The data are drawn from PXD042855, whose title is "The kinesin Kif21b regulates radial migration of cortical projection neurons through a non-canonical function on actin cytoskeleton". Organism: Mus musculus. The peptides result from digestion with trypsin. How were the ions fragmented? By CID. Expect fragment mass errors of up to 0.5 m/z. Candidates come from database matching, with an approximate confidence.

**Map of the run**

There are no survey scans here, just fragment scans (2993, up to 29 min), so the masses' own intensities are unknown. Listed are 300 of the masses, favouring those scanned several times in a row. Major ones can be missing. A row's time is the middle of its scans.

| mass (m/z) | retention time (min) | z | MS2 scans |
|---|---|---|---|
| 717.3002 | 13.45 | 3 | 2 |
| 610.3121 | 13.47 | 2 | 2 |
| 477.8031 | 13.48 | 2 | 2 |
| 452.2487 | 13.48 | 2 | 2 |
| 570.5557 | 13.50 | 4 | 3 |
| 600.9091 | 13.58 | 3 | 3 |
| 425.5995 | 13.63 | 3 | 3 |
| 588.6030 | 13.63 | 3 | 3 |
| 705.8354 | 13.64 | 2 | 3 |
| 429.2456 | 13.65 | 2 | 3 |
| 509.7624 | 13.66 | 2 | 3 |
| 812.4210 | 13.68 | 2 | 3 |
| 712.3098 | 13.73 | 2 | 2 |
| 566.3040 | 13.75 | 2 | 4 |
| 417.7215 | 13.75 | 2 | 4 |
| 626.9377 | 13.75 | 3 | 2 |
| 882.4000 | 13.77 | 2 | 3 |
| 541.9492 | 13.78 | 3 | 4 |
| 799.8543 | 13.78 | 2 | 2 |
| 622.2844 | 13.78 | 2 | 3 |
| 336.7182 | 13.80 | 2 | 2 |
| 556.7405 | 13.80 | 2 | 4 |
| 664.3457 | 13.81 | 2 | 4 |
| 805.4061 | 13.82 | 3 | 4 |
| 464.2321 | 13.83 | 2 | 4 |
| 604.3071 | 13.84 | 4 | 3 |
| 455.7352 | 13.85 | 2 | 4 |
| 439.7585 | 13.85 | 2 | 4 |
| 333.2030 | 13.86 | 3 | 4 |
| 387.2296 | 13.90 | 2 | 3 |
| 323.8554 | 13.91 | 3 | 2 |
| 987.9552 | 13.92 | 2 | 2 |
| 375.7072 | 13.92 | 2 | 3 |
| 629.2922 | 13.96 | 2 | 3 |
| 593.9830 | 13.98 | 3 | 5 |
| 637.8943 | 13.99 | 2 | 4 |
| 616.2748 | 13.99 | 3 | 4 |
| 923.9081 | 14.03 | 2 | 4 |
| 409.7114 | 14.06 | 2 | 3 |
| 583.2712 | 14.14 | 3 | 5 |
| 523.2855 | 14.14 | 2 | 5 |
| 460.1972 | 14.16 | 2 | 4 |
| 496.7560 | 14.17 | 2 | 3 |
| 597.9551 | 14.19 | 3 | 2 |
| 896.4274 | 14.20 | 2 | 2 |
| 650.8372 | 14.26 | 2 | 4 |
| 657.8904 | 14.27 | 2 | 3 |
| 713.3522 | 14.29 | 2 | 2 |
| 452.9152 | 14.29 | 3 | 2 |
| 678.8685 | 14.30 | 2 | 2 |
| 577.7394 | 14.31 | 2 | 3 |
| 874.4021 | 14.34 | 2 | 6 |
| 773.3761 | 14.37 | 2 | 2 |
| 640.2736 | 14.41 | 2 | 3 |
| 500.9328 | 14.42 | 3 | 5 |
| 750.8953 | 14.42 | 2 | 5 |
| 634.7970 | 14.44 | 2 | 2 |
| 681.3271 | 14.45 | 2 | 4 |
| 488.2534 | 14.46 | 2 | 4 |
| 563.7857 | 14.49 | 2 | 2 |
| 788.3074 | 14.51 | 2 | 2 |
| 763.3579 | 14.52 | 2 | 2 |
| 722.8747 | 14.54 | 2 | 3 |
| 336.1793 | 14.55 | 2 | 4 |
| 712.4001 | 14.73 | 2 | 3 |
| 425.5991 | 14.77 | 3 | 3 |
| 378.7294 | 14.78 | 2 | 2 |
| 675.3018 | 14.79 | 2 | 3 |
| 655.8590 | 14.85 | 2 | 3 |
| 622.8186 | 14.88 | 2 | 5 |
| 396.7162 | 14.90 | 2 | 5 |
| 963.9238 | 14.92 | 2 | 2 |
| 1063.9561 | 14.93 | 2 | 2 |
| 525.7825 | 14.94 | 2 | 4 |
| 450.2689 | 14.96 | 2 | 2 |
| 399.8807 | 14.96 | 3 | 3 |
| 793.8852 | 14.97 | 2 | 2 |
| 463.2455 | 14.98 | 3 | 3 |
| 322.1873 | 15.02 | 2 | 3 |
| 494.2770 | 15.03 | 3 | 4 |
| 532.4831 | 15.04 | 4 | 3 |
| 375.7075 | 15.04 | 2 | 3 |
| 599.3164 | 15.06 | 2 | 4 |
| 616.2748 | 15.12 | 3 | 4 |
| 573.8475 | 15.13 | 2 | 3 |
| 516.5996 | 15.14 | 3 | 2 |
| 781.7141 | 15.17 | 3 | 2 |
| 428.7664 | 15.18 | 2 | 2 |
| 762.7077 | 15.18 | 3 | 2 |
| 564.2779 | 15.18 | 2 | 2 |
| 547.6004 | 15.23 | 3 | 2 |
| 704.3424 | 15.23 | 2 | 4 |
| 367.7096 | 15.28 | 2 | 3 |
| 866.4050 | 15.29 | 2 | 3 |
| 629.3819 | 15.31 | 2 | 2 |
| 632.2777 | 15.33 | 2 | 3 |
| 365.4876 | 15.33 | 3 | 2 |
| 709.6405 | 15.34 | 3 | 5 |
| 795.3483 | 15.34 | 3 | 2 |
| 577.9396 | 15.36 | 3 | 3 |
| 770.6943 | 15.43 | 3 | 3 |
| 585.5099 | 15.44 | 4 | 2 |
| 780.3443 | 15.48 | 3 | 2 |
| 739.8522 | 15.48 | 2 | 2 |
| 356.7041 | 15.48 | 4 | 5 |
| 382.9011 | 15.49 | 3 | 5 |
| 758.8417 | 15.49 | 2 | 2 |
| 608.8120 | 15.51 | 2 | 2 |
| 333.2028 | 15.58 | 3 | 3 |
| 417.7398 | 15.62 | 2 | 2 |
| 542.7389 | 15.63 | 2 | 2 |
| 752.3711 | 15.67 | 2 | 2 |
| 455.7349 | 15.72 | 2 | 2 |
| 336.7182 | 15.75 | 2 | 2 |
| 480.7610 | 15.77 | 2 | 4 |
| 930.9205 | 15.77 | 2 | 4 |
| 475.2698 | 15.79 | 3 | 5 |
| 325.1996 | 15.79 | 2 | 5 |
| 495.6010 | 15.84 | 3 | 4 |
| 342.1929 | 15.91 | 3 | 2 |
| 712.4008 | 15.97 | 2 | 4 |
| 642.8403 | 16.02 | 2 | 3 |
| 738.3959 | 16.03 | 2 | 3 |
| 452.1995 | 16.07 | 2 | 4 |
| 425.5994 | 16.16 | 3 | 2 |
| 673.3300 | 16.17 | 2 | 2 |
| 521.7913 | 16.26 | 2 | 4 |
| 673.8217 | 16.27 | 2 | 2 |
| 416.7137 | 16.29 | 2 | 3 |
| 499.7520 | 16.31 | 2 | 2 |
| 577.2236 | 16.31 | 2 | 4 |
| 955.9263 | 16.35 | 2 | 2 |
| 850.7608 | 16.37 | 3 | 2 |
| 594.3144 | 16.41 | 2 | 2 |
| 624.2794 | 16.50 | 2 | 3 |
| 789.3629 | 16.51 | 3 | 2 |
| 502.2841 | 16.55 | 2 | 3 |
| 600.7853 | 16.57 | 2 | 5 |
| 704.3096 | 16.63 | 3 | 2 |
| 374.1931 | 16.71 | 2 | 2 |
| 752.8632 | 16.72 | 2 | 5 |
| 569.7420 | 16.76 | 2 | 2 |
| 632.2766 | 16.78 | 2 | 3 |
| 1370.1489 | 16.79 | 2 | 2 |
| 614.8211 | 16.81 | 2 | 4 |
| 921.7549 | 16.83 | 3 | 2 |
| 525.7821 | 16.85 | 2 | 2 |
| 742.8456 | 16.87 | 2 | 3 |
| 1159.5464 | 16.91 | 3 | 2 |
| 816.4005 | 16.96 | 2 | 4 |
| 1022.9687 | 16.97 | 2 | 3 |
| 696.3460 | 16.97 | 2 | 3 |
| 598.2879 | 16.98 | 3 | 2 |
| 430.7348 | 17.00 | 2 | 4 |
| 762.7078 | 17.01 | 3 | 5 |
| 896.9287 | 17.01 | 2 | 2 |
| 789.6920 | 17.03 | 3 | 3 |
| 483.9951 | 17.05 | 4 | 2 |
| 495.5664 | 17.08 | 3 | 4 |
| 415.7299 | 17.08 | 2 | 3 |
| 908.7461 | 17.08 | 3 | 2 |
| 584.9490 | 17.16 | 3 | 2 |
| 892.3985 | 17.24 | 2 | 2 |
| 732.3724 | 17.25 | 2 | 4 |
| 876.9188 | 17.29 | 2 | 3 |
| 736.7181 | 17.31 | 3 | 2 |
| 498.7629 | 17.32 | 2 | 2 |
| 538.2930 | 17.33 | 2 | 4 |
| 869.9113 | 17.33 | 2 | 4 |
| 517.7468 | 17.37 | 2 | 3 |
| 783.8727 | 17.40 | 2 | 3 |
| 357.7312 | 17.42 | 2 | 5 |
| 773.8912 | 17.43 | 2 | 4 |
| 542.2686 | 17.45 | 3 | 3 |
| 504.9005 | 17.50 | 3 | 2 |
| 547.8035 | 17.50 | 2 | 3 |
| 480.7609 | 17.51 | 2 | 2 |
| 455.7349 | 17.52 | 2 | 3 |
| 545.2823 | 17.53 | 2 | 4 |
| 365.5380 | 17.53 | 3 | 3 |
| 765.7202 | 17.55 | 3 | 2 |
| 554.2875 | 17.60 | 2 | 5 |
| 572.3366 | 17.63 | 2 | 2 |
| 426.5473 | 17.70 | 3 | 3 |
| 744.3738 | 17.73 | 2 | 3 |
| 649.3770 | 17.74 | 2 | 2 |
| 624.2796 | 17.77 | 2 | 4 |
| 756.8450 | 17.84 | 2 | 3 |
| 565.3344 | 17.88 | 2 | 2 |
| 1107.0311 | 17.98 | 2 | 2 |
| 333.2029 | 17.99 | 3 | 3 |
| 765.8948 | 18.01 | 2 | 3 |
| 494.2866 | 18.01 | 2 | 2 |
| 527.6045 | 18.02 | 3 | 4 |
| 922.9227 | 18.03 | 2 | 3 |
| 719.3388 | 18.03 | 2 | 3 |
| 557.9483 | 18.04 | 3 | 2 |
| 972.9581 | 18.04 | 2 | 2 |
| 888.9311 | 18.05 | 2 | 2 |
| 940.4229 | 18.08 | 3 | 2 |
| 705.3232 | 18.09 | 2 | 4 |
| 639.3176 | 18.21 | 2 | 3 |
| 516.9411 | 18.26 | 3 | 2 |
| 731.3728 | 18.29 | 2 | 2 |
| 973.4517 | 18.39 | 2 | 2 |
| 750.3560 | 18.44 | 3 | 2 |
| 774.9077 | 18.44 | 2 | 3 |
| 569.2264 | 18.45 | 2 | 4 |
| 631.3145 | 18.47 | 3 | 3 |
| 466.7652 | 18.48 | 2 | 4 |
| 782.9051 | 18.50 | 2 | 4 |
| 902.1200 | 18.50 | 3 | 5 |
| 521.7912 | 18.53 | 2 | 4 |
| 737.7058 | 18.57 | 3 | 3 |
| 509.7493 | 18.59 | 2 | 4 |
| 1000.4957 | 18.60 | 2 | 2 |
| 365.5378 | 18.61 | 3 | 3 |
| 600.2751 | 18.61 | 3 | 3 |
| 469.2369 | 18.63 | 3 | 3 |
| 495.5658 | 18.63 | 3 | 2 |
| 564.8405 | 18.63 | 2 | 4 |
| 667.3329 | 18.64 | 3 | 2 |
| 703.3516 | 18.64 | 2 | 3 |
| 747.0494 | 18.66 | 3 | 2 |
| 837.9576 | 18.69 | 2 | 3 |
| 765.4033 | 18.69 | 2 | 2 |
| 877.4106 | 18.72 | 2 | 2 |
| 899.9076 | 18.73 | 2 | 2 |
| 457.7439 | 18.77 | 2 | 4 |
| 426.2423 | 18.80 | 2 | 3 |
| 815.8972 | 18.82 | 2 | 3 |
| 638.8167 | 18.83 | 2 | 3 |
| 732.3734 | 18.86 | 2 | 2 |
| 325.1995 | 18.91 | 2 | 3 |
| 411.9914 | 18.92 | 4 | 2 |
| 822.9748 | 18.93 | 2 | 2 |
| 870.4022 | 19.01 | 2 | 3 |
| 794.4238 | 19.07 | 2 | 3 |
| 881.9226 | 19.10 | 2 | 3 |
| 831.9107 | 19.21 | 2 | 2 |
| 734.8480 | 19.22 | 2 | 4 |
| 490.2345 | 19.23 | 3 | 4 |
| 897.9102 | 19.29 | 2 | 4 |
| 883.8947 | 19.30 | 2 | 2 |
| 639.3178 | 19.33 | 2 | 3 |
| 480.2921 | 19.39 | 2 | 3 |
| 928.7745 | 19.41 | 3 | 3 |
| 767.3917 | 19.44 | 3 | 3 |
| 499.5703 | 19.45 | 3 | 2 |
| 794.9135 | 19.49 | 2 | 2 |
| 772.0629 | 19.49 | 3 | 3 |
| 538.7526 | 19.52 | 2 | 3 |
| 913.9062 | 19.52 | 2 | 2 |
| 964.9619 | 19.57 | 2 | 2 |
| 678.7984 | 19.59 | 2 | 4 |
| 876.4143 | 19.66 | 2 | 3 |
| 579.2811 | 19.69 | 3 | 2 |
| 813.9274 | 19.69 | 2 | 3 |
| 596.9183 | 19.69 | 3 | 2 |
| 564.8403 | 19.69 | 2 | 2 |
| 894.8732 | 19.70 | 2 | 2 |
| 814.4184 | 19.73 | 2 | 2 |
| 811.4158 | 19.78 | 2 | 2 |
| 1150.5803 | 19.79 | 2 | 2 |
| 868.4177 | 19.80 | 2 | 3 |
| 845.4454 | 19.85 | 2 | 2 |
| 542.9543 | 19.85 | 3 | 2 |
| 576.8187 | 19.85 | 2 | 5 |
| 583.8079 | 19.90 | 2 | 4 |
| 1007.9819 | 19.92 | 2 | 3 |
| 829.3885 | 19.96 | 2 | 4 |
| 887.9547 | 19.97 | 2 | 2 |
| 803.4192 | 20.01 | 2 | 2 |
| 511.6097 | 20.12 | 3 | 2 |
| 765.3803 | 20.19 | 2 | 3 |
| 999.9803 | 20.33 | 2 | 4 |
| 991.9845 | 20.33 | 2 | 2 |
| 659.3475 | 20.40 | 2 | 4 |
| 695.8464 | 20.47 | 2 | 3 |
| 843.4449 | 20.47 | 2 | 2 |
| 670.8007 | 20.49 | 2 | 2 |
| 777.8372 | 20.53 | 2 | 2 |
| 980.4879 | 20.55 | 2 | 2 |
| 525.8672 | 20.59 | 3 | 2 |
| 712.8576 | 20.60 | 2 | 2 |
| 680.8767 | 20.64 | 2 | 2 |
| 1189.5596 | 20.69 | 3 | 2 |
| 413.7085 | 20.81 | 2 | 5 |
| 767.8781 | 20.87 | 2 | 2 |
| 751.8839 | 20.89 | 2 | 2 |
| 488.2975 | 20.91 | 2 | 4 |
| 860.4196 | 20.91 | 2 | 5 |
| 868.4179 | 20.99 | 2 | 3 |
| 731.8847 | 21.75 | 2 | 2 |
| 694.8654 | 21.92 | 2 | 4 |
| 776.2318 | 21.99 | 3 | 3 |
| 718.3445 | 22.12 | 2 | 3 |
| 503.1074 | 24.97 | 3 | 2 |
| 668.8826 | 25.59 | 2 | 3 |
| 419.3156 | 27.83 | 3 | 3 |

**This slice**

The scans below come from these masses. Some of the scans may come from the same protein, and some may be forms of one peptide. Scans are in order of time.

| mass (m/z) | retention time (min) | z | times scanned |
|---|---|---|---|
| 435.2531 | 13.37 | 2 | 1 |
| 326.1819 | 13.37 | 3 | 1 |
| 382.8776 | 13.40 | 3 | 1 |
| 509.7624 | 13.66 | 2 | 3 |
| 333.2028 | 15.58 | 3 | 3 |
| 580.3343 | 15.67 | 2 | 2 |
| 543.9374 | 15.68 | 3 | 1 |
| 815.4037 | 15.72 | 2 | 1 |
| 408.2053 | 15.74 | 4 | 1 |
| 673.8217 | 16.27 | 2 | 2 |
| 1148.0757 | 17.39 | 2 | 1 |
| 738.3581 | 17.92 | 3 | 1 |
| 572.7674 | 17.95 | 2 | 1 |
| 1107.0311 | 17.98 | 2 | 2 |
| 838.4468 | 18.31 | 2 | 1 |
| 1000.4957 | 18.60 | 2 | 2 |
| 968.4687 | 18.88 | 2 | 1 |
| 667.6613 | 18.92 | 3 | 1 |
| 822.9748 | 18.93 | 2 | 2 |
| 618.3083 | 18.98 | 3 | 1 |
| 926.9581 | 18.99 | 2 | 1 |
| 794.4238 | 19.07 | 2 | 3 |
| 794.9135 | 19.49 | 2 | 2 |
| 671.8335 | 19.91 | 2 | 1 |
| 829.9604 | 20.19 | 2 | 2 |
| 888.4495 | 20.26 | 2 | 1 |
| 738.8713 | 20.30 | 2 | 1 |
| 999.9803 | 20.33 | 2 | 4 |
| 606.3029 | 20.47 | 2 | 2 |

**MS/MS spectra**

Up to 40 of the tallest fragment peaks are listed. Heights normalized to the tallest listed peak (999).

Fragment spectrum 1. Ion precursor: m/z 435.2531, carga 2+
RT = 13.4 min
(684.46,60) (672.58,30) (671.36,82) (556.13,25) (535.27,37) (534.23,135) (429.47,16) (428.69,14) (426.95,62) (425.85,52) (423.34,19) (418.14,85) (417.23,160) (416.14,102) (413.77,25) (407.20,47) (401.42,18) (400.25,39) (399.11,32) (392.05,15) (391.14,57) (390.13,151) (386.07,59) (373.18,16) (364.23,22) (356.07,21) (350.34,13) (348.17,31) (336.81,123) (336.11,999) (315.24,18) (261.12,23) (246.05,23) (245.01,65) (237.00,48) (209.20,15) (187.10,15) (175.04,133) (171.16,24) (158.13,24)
Peptide call: VVHVPYR [highly likely, 85%] / something else [less likely, 15%]
Matched peaks: 175.04 y1 | 534.23 y4 | 671.36 y5 | 336.11 b3 | 158.13 y1-NH3 | 171.16 a2 | 407.20 a4 | 417.23 b4-H2O or y3-H2O | 535.27 y4+i

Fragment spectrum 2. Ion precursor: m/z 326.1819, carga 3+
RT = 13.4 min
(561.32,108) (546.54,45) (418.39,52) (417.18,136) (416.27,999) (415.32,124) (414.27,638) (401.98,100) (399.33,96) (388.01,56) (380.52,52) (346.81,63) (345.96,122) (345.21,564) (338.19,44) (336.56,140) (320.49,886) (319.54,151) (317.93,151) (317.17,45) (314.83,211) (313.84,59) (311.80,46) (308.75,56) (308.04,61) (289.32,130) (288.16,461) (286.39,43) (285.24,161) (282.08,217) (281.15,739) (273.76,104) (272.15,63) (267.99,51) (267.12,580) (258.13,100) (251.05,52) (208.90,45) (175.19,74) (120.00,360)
Peptide call: RQEFQIR [highly likely, 95%]
Matched peaks: 175.19 y1 | 288.16 y2 | 416.27 y3 | 285.24 b2 | 414.27 b3 | 561.32 b4 | 281.15 b4(2+) | 345.21 b5(2+) | 399.33 y3-NH3 | 272.15 b4-H2O(2+) | 401.98 b6(2+) or y6-H2O(2+) | 320.49 precursor-H2O(3+) | 120.00 imm. F | 415.32 b3+i | 417.18 y3+i

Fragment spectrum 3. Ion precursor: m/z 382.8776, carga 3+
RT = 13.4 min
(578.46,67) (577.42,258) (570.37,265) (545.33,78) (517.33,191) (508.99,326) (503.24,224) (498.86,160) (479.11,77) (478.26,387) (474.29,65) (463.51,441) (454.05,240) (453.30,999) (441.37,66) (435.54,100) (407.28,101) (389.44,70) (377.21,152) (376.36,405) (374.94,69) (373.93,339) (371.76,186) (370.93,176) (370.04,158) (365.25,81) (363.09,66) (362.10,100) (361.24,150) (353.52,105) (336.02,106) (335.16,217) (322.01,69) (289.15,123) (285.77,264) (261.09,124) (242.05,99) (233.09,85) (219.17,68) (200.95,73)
Peptide call: KLQAEVAEMK [almost certain, 99%]
Matched peaks: 407.28 y3 | 478.26 y4 | 577.42 y5 | 289.15 y5(2+) | 389.44 y7(2+) | 453.30 y8(2+) | 441.37 b4 | 570.37 b5 | 285.77 b5(2+) | 335.16 b6(2+) | 370.93 b7(2+) | 435.54 b8(2+) | 479.11 y4+i | 578.46 y5+i

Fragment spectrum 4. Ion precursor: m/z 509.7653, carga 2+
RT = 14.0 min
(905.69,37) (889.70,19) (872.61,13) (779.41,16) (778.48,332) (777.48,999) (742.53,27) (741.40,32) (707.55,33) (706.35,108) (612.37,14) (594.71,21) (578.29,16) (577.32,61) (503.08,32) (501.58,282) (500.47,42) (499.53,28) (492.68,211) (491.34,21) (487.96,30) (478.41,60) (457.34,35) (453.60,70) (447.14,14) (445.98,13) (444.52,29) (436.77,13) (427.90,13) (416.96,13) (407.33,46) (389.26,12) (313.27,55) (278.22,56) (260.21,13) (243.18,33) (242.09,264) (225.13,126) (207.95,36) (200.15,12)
Compared with scan 3, this peptide measures about 128.09 Da lighter. Shared peaks include that scan's y3, y4 and y5. Shifted by that mass: that scan's b4 to 313.27 (b3 here).
Peptide call: LQAEVAEMK [almost certain, 99%]
Matched peaks: 278.22 y2 | 407.33 y3 | 478.41 y4 | 577.32 y5 | 706.35 y6 | 777.48 y7 | 905.69 y8 | 242.09 b2 | 313.27 b3 | 612.37 b6 | 741.40 b7 | 225.13 b2-NH3 | 578.29 y5+i | 707.55 y6+i | 778.48 y7+i

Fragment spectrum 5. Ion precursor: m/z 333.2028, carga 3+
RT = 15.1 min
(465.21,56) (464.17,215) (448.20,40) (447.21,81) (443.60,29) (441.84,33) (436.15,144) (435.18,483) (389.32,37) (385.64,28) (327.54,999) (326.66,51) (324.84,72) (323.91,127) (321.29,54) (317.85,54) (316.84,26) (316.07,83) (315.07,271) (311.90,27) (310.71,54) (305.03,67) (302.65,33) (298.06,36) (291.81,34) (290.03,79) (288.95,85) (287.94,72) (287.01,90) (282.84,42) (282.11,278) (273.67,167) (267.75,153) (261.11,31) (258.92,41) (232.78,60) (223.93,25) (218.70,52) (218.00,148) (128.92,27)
Peptide call: KVVHVPYR [highly likely, 90%]
Matched peaks: 435.18 y3 | 218.00 y3(2+) | 267.75 y4(2+) | 464.17 b4 | 282.11 b5(2+) | 327.54 precursor-H2O(3+) | 436.15 y3+i | 465.21 b4+i

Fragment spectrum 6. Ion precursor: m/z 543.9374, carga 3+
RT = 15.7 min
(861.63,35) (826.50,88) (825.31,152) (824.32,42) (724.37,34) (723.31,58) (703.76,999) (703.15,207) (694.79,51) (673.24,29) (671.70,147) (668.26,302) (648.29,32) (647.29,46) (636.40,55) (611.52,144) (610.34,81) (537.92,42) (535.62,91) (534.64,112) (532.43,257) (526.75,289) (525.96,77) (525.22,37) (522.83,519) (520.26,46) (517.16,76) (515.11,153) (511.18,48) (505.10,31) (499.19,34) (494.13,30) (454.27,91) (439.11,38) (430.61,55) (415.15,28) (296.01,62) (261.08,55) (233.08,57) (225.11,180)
Peptide call: SHAIFTIHLC(+57.02)QM(+15.99)R [almost certain, 99%]
Matched peaks: 610.34 y4 | 723.31 y5 | 430.61 y6(2+) | 611.52 y9(2+) | 668.26 y10(2+) | 703.76 y11(2+) | 515.11 y12(3+) | 225.11 b2 | 296.01 b3 | 454.27 b8(2+) | 724.37 y5+i

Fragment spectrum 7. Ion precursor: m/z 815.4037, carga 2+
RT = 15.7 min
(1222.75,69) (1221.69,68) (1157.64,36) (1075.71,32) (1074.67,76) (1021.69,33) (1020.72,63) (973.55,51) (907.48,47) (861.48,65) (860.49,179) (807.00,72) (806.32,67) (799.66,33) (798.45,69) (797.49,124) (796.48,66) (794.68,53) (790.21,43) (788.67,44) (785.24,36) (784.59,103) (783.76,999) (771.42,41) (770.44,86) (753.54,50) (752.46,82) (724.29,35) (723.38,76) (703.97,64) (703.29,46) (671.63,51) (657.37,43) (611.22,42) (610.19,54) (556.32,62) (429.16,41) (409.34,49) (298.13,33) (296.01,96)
Peptide call: SHAIFTIHLC(+57.02)QM(+15.99)R [almost certain, 99%]
Matched peaks: 610.19 y4 | 723.38 y5 | 860.49 y6 | 973.55 y7 | 1074.67 y8 | 1221.69 y9 | 409.34 b4 | 556.32 b5 | 657.37 b6 | 770.44 b7 | 907.48 b8 | 1020.72 b9 | 752.46 b7-H2O | 724.29 y5+i | 753.54 b7-H2O+i | 771.42 b7+i | 861.48 y6+i | 1021.69 b9+i | 1075.71 y8+i

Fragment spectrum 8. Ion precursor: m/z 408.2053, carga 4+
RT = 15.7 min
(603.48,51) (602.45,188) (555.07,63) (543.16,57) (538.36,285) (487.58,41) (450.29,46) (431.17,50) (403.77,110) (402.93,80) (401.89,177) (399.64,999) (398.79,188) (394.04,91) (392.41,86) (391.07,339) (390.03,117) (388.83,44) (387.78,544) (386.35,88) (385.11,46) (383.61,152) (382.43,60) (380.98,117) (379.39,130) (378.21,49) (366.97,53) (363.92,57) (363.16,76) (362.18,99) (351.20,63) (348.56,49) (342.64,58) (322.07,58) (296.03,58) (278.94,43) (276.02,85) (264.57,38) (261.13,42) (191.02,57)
Peptide call: SHAIFTIHLC(+57.02)QM(+15.99)R [almost certain, 98%]
Matched peaks: 322.07 y2 | 450.29 y3 | 362.18 y5(2+) | 296.03 b3 | 602.45 y9-H2O(2+) | 391.07 b4-H2O | 403.77 precursor-H2O(4+)

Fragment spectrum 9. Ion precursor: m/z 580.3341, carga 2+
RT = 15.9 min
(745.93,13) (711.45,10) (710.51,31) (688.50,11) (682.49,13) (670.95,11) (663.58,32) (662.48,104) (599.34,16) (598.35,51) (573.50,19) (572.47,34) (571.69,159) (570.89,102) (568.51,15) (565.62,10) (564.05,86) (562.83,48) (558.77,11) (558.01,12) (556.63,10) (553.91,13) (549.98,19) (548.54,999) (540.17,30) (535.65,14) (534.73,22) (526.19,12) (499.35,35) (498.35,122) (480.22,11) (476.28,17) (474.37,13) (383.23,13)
Peptide call: RIIDIVM(+15.99)QR [highly likely, 90%]
Matched peaks: 662.48 y5 | 498.35 b4 | 710.51 b6 | 571.69 precursor-H2O(2+) | 499.35 b4+i | 663.58 y5+i | 711.45 b6+i

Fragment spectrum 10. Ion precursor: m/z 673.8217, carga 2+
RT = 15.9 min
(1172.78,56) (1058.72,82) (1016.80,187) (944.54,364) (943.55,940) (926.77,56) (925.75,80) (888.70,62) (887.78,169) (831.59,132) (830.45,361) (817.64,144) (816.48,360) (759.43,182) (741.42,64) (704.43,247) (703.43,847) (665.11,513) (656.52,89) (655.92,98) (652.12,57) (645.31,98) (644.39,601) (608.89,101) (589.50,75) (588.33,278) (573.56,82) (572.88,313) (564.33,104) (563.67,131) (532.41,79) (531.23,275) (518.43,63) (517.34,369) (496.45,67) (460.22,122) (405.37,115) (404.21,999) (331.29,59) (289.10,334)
Peptide call: AMQEAIDAIN(+0.98)NR [more likely than not, 75%] / AMQEAIDAINN(+0.98)R [less likely, 20%]
Matched peaks, assuming the first: 289.10 y2 | 404.21 y3 | 517.34 y4 | 588.33 y5 | 703.43 y6 | 816.48 y7 | 572.88 y10(2+) | 331.29 b3 | 460.22 b4 | 531.23 b5 | 644.39 b6 | 759.43 b7 | 830.45 b8 | 943.55 b9 | 1172.78 b11 | 741.42 b7-H2O | 665.11 precursor-H2O(2+) | 405.37 y3+i | 518.43 y4+i | 532.41 b5+i | 589.50 y5+i | 645.31 b6+i | 704.43 y6+i | 817.64 y7+i | 831.59 b8+i | 944.54 b9+i

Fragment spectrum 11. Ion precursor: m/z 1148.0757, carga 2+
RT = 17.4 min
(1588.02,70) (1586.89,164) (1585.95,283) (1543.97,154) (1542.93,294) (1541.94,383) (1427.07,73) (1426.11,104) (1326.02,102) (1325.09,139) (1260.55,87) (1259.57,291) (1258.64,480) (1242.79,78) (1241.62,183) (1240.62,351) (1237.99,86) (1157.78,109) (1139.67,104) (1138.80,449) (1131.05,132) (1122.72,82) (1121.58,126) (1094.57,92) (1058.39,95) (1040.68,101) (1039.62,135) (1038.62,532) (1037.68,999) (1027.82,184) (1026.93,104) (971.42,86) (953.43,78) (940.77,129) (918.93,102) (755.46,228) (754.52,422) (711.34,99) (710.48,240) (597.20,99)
Peptide call: IEGC(+57.02)HIC(+57.02)TSVTPGEPQVLLGK [almost certain, 99%]
Matched peaks: 754.52 y7 | 940.77 y9 | 1037.68 y10 | 1138.80 y11 | 1237.99 y12 | 1325.09 y13 | 1426.11 y14 | 1585.95 y15 | 918.93 y17(2+) | 597.20 b5 | 710.48 b6 | 971.42 b8 | 1058.39 b9 | 1157.78 b10 | 1258.64 b11 | 1541.94 b14 | 953.43 b8-H2O | 1240.62 b11-H2O | 711.34 b6+i | 755.46 y7+i | 1038.62 y10+i | 1241.62 b11-H2O+i | 1259.57 b11+i | 1326.02 y13+i | 1427.07 y14+i | 1542.93 b14+i | 1586.89 y15+i

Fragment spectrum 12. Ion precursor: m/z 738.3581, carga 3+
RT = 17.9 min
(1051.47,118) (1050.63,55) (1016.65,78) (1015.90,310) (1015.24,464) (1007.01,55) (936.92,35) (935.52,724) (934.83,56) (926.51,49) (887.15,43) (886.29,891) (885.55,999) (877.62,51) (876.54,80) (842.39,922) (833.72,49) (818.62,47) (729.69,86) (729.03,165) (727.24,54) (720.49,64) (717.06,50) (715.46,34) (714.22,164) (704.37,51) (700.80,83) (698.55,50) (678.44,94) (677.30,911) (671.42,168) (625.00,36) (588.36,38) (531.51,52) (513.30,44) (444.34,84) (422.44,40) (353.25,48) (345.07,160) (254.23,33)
Peptide call: IAC(+57.02)VSPSDRDFM(+15.99)ETLNTLK [almost certain, 99%]
Matched peaks: 588.36 y5 | 818.62 y7 | 842.39 y14(2+) | 885.55 y15(2+) | 1015.24 y17(2+) | 677.30 y17(3+) | 1050.63 y18(2+) | 700.80 y18(3+) | 345.07 b3 | 444.34 b4 | 531.51 b5 | 625.00 b11(2+) | 698.55 b12(2+) | 876.54 y15-H2O(2+) | 513.30 b5-H2O | 671.42 y6-H2O or y17-H2O(3+)

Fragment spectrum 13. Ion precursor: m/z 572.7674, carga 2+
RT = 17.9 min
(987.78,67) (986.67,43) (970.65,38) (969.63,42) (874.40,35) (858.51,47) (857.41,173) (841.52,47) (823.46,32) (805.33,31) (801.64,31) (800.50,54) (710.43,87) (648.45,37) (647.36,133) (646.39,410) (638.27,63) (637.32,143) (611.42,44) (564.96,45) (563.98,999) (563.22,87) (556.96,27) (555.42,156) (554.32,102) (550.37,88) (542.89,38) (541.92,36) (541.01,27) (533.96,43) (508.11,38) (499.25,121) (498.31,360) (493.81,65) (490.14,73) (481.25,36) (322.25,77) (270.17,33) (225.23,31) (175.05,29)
Peptide call: GTEGYSDLFR [almost certain, 99%]
Matched peaks: 175.05 y1 | 322.25 y2 | 550.37 y4 | 637.32 y5 | 800.50 y6 | 857.41 y7 | 986.67 y8 | 493.81 y8(2+) | 508.11 b5 | 710.43 b7 | 823.46 b8 | 969.63 y8-NH3 | 270.17 b3-H2O | 490.14 b5-H2O | 805.33 b8-H2O | 563.98 precursor-H2O(2+) | 638.27 y5+i | 801.64 y6+i | 858.51 y7+i

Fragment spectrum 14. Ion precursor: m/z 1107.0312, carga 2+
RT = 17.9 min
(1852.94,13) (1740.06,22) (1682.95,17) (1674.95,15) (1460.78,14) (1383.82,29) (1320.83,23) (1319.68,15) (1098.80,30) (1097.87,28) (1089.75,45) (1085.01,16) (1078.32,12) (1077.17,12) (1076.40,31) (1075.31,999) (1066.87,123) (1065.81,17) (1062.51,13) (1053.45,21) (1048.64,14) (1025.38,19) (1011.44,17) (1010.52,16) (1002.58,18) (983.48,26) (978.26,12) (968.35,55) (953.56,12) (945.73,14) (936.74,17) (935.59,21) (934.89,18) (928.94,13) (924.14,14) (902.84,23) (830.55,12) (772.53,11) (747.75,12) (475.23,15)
Peptide call: IAC(+57.02)VSPSDRDFM(+15.99)ETLNTLK [about even, 60%] / something else [about even, 40%]
Matched peaks: 1383.82 y11 | 1852.94 b16

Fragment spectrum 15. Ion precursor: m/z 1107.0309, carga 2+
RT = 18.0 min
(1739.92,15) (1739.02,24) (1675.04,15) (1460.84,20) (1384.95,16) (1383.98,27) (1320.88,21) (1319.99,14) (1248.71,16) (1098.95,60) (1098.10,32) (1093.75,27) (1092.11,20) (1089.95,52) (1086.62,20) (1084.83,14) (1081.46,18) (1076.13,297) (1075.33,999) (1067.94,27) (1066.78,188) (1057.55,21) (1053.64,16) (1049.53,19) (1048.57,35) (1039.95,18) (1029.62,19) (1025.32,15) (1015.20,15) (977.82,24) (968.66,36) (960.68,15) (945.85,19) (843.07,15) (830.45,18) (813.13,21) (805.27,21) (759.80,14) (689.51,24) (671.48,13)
Peptide call: IAC(+57.02)VSPSDRDFM(+15.99)ETLNTLK [more likely than not, 65%] / something else [less likely, 35%]
Matched peaks: 689.51 y6 | 1383.98 y11 | 1739.02 b15 | 977.82 b17(2+) | 968.66 b9-H2O | 1098.10 precursor-H2O(2+) | 1384.95 y11+i | 1739.92 b15+i

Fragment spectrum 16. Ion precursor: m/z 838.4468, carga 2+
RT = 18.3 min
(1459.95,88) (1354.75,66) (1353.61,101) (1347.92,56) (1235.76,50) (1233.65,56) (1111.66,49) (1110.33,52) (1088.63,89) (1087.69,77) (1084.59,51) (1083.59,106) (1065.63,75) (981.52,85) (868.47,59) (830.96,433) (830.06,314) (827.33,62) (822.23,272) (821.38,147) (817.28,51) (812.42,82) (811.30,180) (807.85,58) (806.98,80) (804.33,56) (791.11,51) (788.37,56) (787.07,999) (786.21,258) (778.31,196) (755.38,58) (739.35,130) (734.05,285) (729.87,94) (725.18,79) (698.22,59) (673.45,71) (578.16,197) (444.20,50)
Peptide call: unidentified

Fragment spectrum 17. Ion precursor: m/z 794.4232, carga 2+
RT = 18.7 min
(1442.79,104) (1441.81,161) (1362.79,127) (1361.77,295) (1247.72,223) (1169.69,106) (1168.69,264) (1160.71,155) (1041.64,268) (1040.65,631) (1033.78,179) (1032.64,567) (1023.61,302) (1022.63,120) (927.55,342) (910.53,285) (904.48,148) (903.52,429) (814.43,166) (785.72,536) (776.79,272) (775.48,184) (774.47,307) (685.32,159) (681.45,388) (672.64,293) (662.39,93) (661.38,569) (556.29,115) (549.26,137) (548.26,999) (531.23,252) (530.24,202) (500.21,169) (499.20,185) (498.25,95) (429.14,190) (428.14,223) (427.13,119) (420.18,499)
Peptide call: LINSQEELIQC(+57.02)LK [almost certain, 99%]
Matched peaks: 420.18 y3 | 548.26 y4 | 661.38 y5 | 774.47 y6 | 903.52 y7 | 1032.64 y8 | 1160.71 y9 | 1247.72 y10 | 1361.77 y11 | 681.45 y11(2+) | 556.29 b5 | 685.32 b6 | 814.43 b7 | 927.55 b8 | 1040.65 b9 | 1168.69 b10 | 1441.81 b12 | 530.24 y4-H2O | 531.23 y4-NH3 | 910.53 b8-NH3 | 1022.63 b9-H2O | 1023.61 b9-NH3 | 785.72 precursor-H2O(2+) | 549.26 y4+i | 662.39 y5+i | 775.48 y6+i | 904.48 y7+i | 1033.78 y8+i | 1041.64 b9+i | 1169.69 b10+i | 1362.79 y11+i | 1442.79 b12+i

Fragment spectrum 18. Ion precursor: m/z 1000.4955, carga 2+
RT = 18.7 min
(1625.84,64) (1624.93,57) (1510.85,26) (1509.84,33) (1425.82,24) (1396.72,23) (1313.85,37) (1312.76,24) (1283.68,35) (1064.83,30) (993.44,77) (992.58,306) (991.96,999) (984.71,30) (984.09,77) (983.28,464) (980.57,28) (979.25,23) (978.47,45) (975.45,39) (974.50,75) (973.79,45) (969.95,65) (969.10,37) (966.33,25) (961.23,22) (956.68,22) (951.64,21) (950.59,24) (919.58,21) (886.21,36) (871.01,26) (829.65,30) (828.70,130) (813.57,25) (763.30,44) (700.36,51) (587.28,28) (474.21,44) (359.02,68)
Peptide call: QTDMTGSSQNHLLLDALR [almost certain, 99%]
Matched peaks: 359.02 y3 | 474.21 y4 | 587.28 y5 | 700.36 y6 | 813.57 y7 | 950.59 y8 | 828.70 y15(2+) | 1396.72 b13-NH3 | 1509.84 b14-NH3 | 1510.85 b14-NH3+i

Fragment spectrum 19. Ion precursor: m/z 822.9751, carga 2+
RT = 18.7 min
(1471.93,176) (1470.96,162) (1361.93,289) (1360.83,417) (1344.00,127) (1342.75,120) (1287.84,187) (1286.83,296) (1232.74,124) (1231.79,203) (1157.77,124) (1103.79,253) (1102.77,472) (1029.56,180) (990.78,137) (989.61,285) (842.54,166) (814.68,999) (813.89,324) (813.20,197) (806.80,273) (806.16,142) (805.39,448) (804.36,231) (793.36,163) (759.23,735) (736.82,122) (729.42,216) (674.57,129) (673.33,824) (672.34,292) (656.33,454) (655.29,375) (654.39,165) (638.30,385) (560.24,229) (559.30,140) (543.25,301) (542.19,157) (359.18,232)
Peptide call: KREELFLLQEALR [almost certain, 99%]
Matched peaks: 359.18 y3 | 729.42 y6 | 842.54 y7 | 989.61 y8 | 1102.77 y9 | 1231.79 y10 | 1360.83 y11 | 759.23 y12(2+) | 543.25 b4 | 656.33 b5 | 1029.56 b8 | 1157.77 b9 | 1286.83 b10 | 1470.96 b12 | 1342.75 y11-H2O | 638.30 b5-H2O | 813.89 precursor-H2O(2+) | 990.78 y8+i | 1103.79 y9+i | 1232.74 y10+i | 1287.84 b10+i | 1361.93 y11+i | 1471.93 b12+i

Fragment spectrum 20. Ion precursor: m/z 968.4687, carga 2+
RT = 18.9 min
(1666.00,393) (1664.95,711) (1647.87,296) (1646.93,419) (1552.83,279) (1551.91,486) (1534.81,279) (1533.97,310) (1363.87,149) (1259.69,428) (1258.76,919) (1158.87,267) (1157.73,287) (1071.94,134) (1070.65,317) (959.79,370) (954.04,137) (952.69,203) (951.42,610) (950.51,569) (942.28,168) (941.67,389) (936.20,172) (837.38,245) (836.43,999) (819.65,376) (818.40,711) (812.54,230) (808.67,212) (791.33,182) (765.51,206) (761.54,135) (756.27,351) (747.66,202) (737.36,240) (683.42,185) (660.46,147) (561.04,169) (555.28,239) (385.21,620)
Peptide call: GTGFDTVTSEEEQGIIPR [almost certain, 99%]
Matched peaks: 385.21 y3 | 683.42 y6 | 812.54 y7 | 941.67 y8 | 1070.65 y9 | 1157.73 y10 | 1258.76 y11 | 1551.91 b15 | 1664.95 b16 | 660.46 b7-H2O | 761.54 b8-H2O | 1646.93 b16-H2O | 959.79 precursor-H2O(2+) | 1259.69 y11+i | 1552.83 b15+i | 1666.00 b16+i

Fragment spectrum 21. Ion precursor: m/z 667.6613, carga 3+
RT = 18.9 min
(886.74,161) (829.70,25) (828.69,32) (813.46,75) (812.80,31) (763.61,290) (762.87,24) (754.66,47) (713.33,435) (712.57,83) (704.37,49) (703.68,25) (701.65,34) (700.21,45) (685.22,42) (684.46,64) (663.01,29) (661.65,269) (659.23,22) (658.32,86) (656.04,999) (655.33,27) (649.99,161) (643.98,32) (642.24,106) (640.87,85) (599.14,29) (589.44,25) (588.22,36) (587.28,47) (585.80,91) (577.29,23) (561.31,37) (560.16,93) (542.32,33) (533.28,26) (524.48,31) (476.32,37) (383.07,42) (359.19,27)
Against scan 18, this peptide measures about 0.99 Da heavier. The peaks in common include that scan's y3, y5 and y7.
Peptide call: QTDMTGSSQN(+0.98)HLLLDALR [more likely than not, 75%] / QTDMTGSSQ(+0.98)NHLLLDALR [less likely, 20%]
Matched peaks, assuming the first: 359.19 y3 | 587.28 y5 | 813.46 y7 | 533.28 y9(2+) | 640.87 y11(2+) | 684.46 y12(2+) | 713.33 y13(2+) | 763.61 y14(2+) | 886.74 y16(2+) | 577.29 b5 | 560.16 b5-NH3 | 642.24 b12-H2O(2+) | 661.65 precursor-H2O(3+) | 561.31 b5-NH3+i

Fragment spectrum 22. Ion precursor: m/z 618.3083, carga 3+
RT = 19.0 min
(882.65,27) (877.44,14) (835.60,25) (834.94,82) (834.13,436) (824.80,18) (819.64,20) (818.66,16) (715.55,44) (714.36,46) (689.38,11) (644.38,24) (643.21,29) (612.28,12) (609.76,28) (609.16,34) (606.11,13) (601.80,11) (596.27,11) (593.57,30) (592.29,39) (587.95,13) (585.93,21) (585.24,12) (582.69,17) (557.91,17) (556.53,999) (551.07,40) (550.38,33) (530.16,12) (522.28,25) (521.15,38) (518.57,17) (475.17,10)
Peptide call: VSPSDRDFMETLNTLK [highly likely, 90%]
Matched peaks: 834.13 y14(2+) | 556.53 y14(3+)

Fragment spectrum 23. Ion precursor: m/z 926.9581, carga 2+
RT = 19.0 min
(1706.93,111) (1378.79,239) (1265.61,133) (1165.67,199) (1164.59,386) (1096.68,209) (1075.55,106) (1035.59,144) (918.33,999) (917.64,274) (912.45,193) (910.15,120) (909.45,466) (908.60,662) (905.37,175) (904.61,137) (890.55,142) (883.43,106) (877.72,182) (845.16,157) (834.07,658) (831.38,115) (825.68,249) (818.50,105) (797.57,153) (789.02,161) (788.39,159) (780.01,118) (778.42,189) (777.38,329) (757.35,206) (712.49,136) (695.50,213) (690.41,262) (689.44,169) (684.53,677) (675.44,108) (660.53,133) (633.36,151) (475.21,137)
Peptide call: VSPSDRDFMETLNTLK [almost certain, 99%]
Matched peaks: 689.44 y6 | 818.50 y7 | 1096.68 y9 | 684.53 y11(2+) | 834.07 y14(2+) | 877.72 y15(2+) | 757.35 b7 | 904.61 b8 | 1035.59 b9 | 1164.59 b10 | 1265.61 b11 | 633.36 b11(2+) | 1378.79 b12 | 797.57 b14(2+) | 1706.93 b15 | 675.44 y11-H2O(2+) | 475.21 y4 or y8(2+) | 918.33 precursor-H2O(2+) | 1165.67 b10+i

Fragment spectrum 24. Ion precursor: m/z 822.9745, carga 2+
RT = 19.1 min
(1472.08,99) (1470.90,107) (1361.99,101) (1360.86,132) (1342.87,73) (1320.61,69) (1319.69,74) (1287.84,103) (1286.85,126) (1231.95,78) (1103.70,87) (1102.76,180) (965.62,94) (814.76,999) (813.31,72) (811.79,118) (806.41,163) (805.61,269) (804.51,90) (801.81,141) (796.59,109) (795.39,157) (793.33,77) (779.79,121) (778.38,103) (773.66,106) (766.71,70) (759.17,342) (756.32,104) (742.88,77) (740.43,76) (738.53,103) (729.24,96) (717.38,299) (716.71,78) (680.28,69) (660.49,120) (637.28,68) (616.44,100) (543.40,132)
Same precursor as scan 19 and at about the same time. Recurring here: that scan's b4, b10, b12, y9, y10, y11 and y12(2+).
Peptide call: KREELFLLQEALR [almost certain, 99%]
Matched peaks: 616.44 y5 | 1102.76 y9 | 1231.95 y10 | 1360.86 y11 | 759.17 y12(2+) | 543.40 b4 | 1286.85 b10 | 1470.90 b12 | 1342.87 y11-H2O | 1103.70 y9+i | 1287.84 b10+i | 1361.99 y11+i | 1472.08 b12+i

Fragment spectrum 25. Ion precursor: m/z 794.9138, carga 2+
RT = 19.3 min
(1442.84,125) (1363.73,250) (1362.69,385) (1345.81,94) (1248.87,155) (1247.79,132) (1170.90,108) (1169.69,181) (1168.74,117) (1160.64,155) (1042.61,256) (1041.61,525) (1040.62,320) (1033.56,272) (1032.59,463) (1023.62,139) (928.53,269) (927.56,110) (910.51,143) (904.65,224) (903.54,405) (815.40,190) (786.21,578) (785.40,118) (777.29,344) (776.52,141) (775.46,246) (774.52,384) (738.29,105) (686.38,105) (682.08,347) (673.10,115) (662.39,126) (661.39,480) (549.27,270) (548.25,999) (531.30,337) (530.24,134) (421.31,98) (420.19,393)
Against scan 17, this peptide measures about 0.98 Da heavier. Shared peaks include scan 17's y3, y4, y5, y6, y7, y8, y9 and y10.
Peptide call: LIN(+0.98)SQEELIQC(+57.02)LK [highly likely, 95%]
Matched peaks: 420.19 y3 | 548.25 y4 | 661.39 y5 | 774.52 y6 | 903.54 y7 | 1032.59 y8 | 1160.64 y9 | 1247.79 y10 | 1362.69 y11 | 682.08 y11(2+) | 686.38 b6 | 815.40 b7 | 928.53 b8 | 1041.61 b9 | 1169.69 b10 | 1442.84 b12 | 530.24 y4-H2O | 531.30 y4-NH3 | 673.10 y11-H2O(2+) | 910.51 b8-H2O | 1023.62 b9-H2O | 786.21 precursor-H2O(2+) | 421.31 y3+i | 549.27 y4+i | 662.39 y5+i | 775.46 y6+i | 904.65 y7+i | 1033.56 y8+i | 1042.61 b9+i | 1363.73 y11+i

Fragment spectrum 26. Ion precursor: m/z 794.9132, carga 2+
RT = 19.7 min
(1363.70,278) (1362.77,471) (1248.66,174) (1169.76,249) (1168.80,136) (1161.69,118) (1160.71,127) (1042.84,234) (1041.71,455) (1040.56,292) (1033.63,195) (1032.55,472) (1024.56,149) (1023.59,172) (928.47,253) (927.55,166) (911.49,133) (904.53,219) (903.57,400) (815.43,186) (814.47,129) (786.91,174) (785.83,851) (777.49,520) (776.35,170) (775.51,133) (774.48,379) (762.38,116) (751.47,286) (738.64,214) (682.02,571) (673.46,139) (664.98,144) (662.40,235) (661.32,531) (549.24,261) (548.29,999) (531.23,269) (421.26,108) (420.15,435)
Same precursor as scan 25 and at about the same time. A modification may sit on another residue here, which would move the fragments between the two sites. Recurring here: scan 25's y3, y4, y5, y6, y7, y8, y11 and y11(2+).
Peptide call: LINSQ(+0.98)EELIQC(+57.02)LK [highly likely, 85%] / LIN(+0.98)SQEELIQC(+57.02)LK [less likely, 15%]
Matched peaks, assuming the first: 420.15 y3 | 548.29 y4 | 661.32 y5 | 774.48 y6 | 903.57 y7 | 1032.55 y8 | 1248.66 y10 | 1362.77 y11 | 682.02 y11(2+) | 738.64 y12(2+) | 815.43 b7 | 928.47 b8 | 1041.71 b9 | 1169.76 b10 | 531.23 y4-NH3 | 911.49 b8-NH3 | 1023.59 b9-H2O | 785.83 precursor-H2O(2+) | 421.26 y3+i | 549.24 y4+i | 662.40 y5+i | 775.51 y6+i | 904.53 y7+i | 1033.63 y8+i | 1042.84 b9+i | 1363.70 y11+i

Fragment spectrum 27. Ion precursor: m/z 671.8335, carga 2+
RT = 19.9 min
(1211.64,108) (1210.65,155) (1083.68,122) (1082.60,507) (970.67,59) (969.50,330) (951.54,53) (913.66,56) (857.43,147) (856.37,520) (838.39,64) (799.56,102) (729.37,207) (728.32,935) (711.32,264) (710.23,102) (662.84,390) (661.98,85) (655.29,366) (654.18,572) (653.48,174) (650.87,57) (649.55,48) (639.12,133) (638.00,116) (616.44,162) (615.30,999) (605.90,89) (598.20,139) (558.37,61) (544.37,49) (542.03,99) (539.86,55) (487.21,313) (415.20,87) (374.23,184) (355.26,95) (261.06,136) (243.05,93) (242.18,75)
Peptide call: AGDGNEAIGALIQN [almost certain, 99%]
Matched peaks: 261.06 y2 | 374.23 y3 | 487.21 y4 | 558.37 y5 | 799.56 y8 | 415.20 b5 | 544.37 b6 | 856.37 b10 | 969.50 b11 | 1082.60 b12 | 1210.65 b13 | 243.05 y2-H2O | 598.20 b7-NH3 | 710.23 b8-H2O | 711.32 b8-NH3 | 838.39 b10-H2O | 951.54 b11-H2O | 615.30 y6 or b7 | 728.32 b8 or y7 | 662.84 precursor-H2O(2+) | 857.43 b10+i | 970.67 b11+i | 1083.68 b12+i | 1211.64 b13+i

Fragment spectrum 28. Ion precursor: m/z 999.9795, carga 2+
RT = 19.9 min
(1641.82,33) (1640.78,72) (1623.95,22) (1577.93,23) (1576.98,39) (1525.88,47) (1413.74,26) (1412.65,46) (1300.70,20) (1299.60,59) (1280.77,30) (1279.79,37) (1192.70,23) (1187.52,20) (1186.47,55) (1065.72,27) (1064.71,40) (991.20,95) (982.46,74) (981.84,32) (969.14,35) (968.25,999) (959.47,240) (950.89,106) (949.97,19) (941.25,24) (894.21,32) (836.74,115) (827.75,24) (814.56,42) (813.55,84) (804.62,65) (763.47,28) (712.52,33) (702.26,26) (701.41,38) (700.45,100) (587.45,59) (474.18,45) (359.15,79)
Against scan 18, the neutral mass is about 1.03 Da lighter. The peaks in common include that scan's y3, y4, y5, y6 and y7.
Peptide call: (-17.03)-QTDM(+15.99)TGSSQNHLLLDALR [almost certain, 99%]
Matched peaks: 359.15 y3 | 474.18 y4 | 587.45 y5 | 700.45 y6 | 813.55 y7 | 1064.71 y9 | 1192.70 y10 | 1279.79 y11 | 712.52 y13(2+) | 836.74 y15(2+) | 894.21 y16(2+) | 1186.47 b11 | 1299.60 b12 | 1412.65 b13 | 1525.88 b14 | 1640.78 b15 | 991.20 precursor-H2O(2+) | 701.41 y6+i | 814.56 y7+i | 1065.72 y9+i | 1187.52 b11+i | 1280.77 y11+i | 1300.70 b12+i | 1413.74 b13+i | 1641.82 b15+i

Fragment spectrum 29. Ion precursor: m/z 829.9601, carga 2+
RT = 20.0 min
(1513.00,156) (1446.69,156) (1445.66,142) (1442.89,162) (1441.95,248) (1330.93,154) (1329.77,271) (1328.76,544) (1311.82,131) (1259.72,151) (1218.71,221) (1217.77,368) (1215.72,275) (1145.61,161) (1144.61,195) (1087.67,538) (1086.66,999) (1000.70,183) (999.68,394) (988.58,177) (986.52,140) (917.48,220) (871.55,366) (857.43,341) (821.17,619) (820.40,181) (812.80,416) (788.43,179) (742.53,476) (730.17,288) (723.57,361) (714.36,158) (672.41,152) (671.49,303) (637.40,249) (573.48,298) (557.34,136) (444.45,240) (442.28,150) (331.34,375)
Peptide call: VTQLMSQEANLLLAK [almost certain, 99%]
Matched peaks: 331.34 y3 | 444.45 y4 | 671.49 y6 | 742.53 y7 | 871.55 y8 | 999.68 y9 | 1086.66 y10 | 1217.77 y11 | 730.17 y13(2+) | 442.28 b4 | 573.48 b5 | 788.43 b7 | 917.48 b8 | 988.58 b9 | 1215.72 b11 | 1328.76 b12 | 1441.95 b13 | 1513.00 b14 | 1311.82 b12-NH3 | 821.17 precursor-H2O(2+) | 672.41 y6+i | 1000.70 y9+i | 1087.67 y10+i | 1218.71 y11+i | 1329.77 b12+i | 1442.89 b13+i

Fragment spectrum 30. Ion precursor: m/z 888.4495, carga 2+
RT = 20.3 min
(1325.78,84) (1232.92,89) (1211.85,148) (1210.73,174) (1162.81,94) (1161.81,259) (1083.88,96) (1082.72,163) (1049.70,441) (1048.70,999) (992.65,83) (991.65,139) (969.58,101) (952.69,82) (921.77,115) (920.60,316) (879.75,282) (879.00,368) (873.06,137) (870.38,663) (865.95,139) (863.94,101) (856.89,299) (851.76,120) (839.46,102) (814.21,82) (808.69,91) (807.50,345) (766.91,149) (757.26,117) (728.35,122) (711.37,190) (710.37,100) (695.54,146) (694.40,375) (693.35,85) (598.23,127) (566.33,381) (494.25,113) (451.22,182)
Relative to scan 27, this peptide measures about 433.23 Da heavier. The peaks in common include that scan's b11, b12 and b13. Moved by the same mass: that scan's y2 to 694.40 (y5 here), y3 to 807.50 (y6 here), y4 to 920.60 (y7 here), y5 to 991.65 (y8 here), y8 to 1232.92 (y11 here).
Peptide call: AGDGNEAIGALIQN(+0.98)YIR [highly likely, 95%]
Matched peaks: 451.22 y3 | 566.33 y4 | 694.40 y5 | 807.50 y6 | 920.60 y7 | 991.65 y8 | 1048.70 y9 | 1161.81 y10 | 1232.92 y11 | 766.91 y14(2+) | 728.35 b8 | 969.58 b11 | 1082.72 b12 | 1210.73 b13 | 1325.78 b14 | 598.23 b7-NH3 | 710.37 b8-H2O | 711.37 b8-NH3 | 839.46 b10-NH3 | 879.00 precursor-H2O(2+) | 695.54 y5+i | 808.69 y6+i | 921.77 y7+i | 992.65 y8+i | 1049.70 y9+i | 1083.88 b12+i | 1162.81 y10+i | 1211.85 b13+i

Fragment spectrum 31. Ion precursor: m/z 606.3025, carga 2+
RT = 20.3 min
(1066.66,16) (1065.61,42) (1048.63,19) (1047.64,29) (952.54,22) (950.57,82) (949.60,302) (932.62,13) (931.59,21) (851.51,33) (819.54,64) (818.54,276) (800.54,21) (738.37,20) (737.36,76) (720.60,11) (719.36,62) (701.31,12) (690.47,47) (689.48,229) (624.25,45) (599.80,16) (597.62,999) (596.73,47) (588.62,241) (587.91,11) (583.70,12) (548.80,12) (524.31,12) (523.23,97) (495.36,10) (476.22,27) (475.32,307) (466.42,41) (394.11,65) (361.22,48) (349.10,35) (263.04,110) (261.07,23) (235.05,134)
Against scan 23, this peptide measures about 641.31 Da lighter. Shared peaks include scan 23's y6 and y7. Moved by the same mass: scan 23's b8 to 263.04 (b2 here), b9 to 394.11 (b3 here), b10 to 523.23 (b4 here), b11 to 624.25 (b5 here), b12 to 737.36 (b6 here).
Peptide call: DFMETLNTLK [almost certain, 99%]
Matched peaks: 361.22 y3 | 475.32 y4 | 588.62 y5 | 689.48 y6 | 818.54 y7 | 949.60 y8 | 263.04 b2 | 394.11 b3 | 523.23 b4 | 624.25 b5 | 737.36 b6 | 851.51 b7 | 952.54 b8 | 1065.61 b9 | 800.54 y7-H2O | 931.59 y8-H2O | 466.42 y8-H2O(2+) | 719.36 b6-H2O | 1047.64 b9-H2O | 235.05 a2 | 597.62 precursor-H2O(2+) | 476.22 y4+i | 524.31 b4+i | 690.47 y6+i | 738.37 b6+i | 819.54 y7+i | 950.57 y8+i | 1066.66 b9+i

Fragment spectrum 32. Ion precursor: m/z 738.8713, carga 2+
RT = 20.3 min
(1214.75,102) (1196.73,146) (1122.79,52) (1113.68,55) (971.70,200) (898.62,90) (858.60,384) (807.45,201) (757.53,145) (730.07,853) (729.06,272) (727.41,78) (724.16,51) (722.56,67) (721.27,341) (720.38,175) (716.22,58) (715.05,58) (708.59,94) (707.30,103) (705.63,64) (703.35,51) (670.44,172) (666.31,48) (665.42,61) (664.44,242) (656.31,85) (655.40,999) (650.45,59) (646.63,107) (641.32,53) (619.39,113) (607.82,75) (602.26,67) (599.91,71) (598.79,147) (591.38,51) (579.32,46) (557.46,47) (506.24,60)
Peptide call: LLQDSLGGNSQTIM [almost certain, 99%]
Matched peaks: 579.32 y5 | 807.45 y8 | 557.46 b5 | 670.44 b6 | 727.41 b7 | 898.62 b9 | 1113.68 b11 | 1214.75 b12 | 1196.73 b12-H2O | 730.07 precursor-H2O(2+)

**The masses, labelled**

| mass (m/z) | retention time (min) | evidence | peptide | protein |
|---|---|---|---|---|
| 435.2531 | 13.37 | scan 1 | VVHVPYR | Kif21b |
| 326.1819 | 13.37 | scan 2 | RQEFQIR | Kif21b |
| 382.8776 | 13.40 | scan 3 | KLQAEVAEMK | Kif21b |
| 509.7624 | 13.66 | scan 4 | LQAEVAEMK | Kif21b |
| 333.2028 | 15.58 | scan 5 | KVVHVPYR | Kif21b |
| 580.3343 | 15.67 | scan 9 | RIIDIVM(+15.99)QR | Kif21b |
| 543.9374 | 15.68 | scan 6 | SHAIFTIHLC(+57.02)QM(+15.99)R | Kif21b |
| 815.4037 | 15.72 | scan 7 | SHAIFTIHLC(+57.02)QM(+15.99)R | Kif21b |
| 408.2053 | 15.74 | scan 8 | SHAIFTIHLC(+57.02)QM(+15.99)R | Kif21b |
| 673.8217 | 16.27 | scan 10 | AMQEAIDAIN(+0.98)NR (site uncertain) | Kif21b |
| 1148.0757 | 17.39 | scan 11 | IEGC(+57.02)HIC(+57.02)TSVTPGEPQVLLGK | Kif21b |
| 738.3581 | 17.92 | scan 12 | IAC(+57.02)VSPSDRDFM(+15.99)ETLNTLK | Kif21b (or a close relative) |
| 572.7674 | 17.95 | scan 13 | GTEGYSDLFR | Kif21b |
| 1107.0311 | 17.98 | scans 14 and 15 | IAC(+57.02)VSPSDRDFM(+15.99)ETLNTLK (uncertain) | Kif21b (or a close relative), if the peptide is right |
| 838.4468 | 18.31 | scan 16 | not assigned | - |
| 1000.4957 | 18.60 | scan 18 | QTDMTGSSQNHLLLDALR | Kif21b |
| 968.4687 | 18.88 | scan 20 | GTGFDTVTSEEEQGIIPR | Kif21b |
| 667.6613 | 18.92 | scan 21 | QTDMTGSSQN(+0.98)HLLLDALR (site uncertain) | Kif21b |
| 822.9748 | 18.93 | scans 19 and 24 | KREELFLLQEALR | Kif21b |
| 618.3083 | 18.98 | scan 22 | VSPSDRDFMETLNTLK | Kif21b (or a close relative) |
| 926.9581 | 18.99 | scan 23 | VSPSDRDFMETLNTLK | Kif21b (or a close relative) |
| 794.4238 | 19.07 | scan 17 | LINSQEELIQC(+57.02)LK | Kif21b |
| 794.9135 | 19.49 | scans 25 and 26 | LIN(+0.98)SQEELIQC(+57.02)LK | Kif21b |
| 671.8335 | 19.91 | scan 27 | AGDGNEAIGALIQN | Kif21b |
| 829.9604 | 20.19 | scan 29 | VTQLMSQEANLLLAK | Kif21b |
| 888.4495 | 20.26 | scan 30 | AGDGNEAIGALIQN(+0.98)YIR | Kif21b |
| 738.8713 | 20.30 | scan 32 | LLQDSLGGNSQTIM | Kif21b (or a close relative) |
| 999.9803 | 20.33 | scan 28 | (-17.03)-QTDM(+15.99)TGSSQNHLLLDALR | Kif21b |
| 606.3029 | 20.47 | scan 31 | DFMETLNTLK | Kif21b (or a close relative) |

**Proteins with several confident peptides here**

- Scans 1, 2, 3, 4, 5, 6, 7, 8, 9, 10, 11, 12, 13, 17, 18, 19, 20, 21, 22, 23, 24, 25, 26, 27, 28, 29, 30, 31 and 32: 21 peptides of Kinesin-like protein KIF21B (Kif21b, Q9QXL1). These scans cover residues 24-44, 98-115, 193-205, 225-237, 317-324, 331-363, 414-423, 441-484, 748-757, 794-800, 923-931, 947-959 and 1065-1082 of its 1668 residues. 4 of the peptides could also come from a close relative. Scans 14 and 15 may belong here too.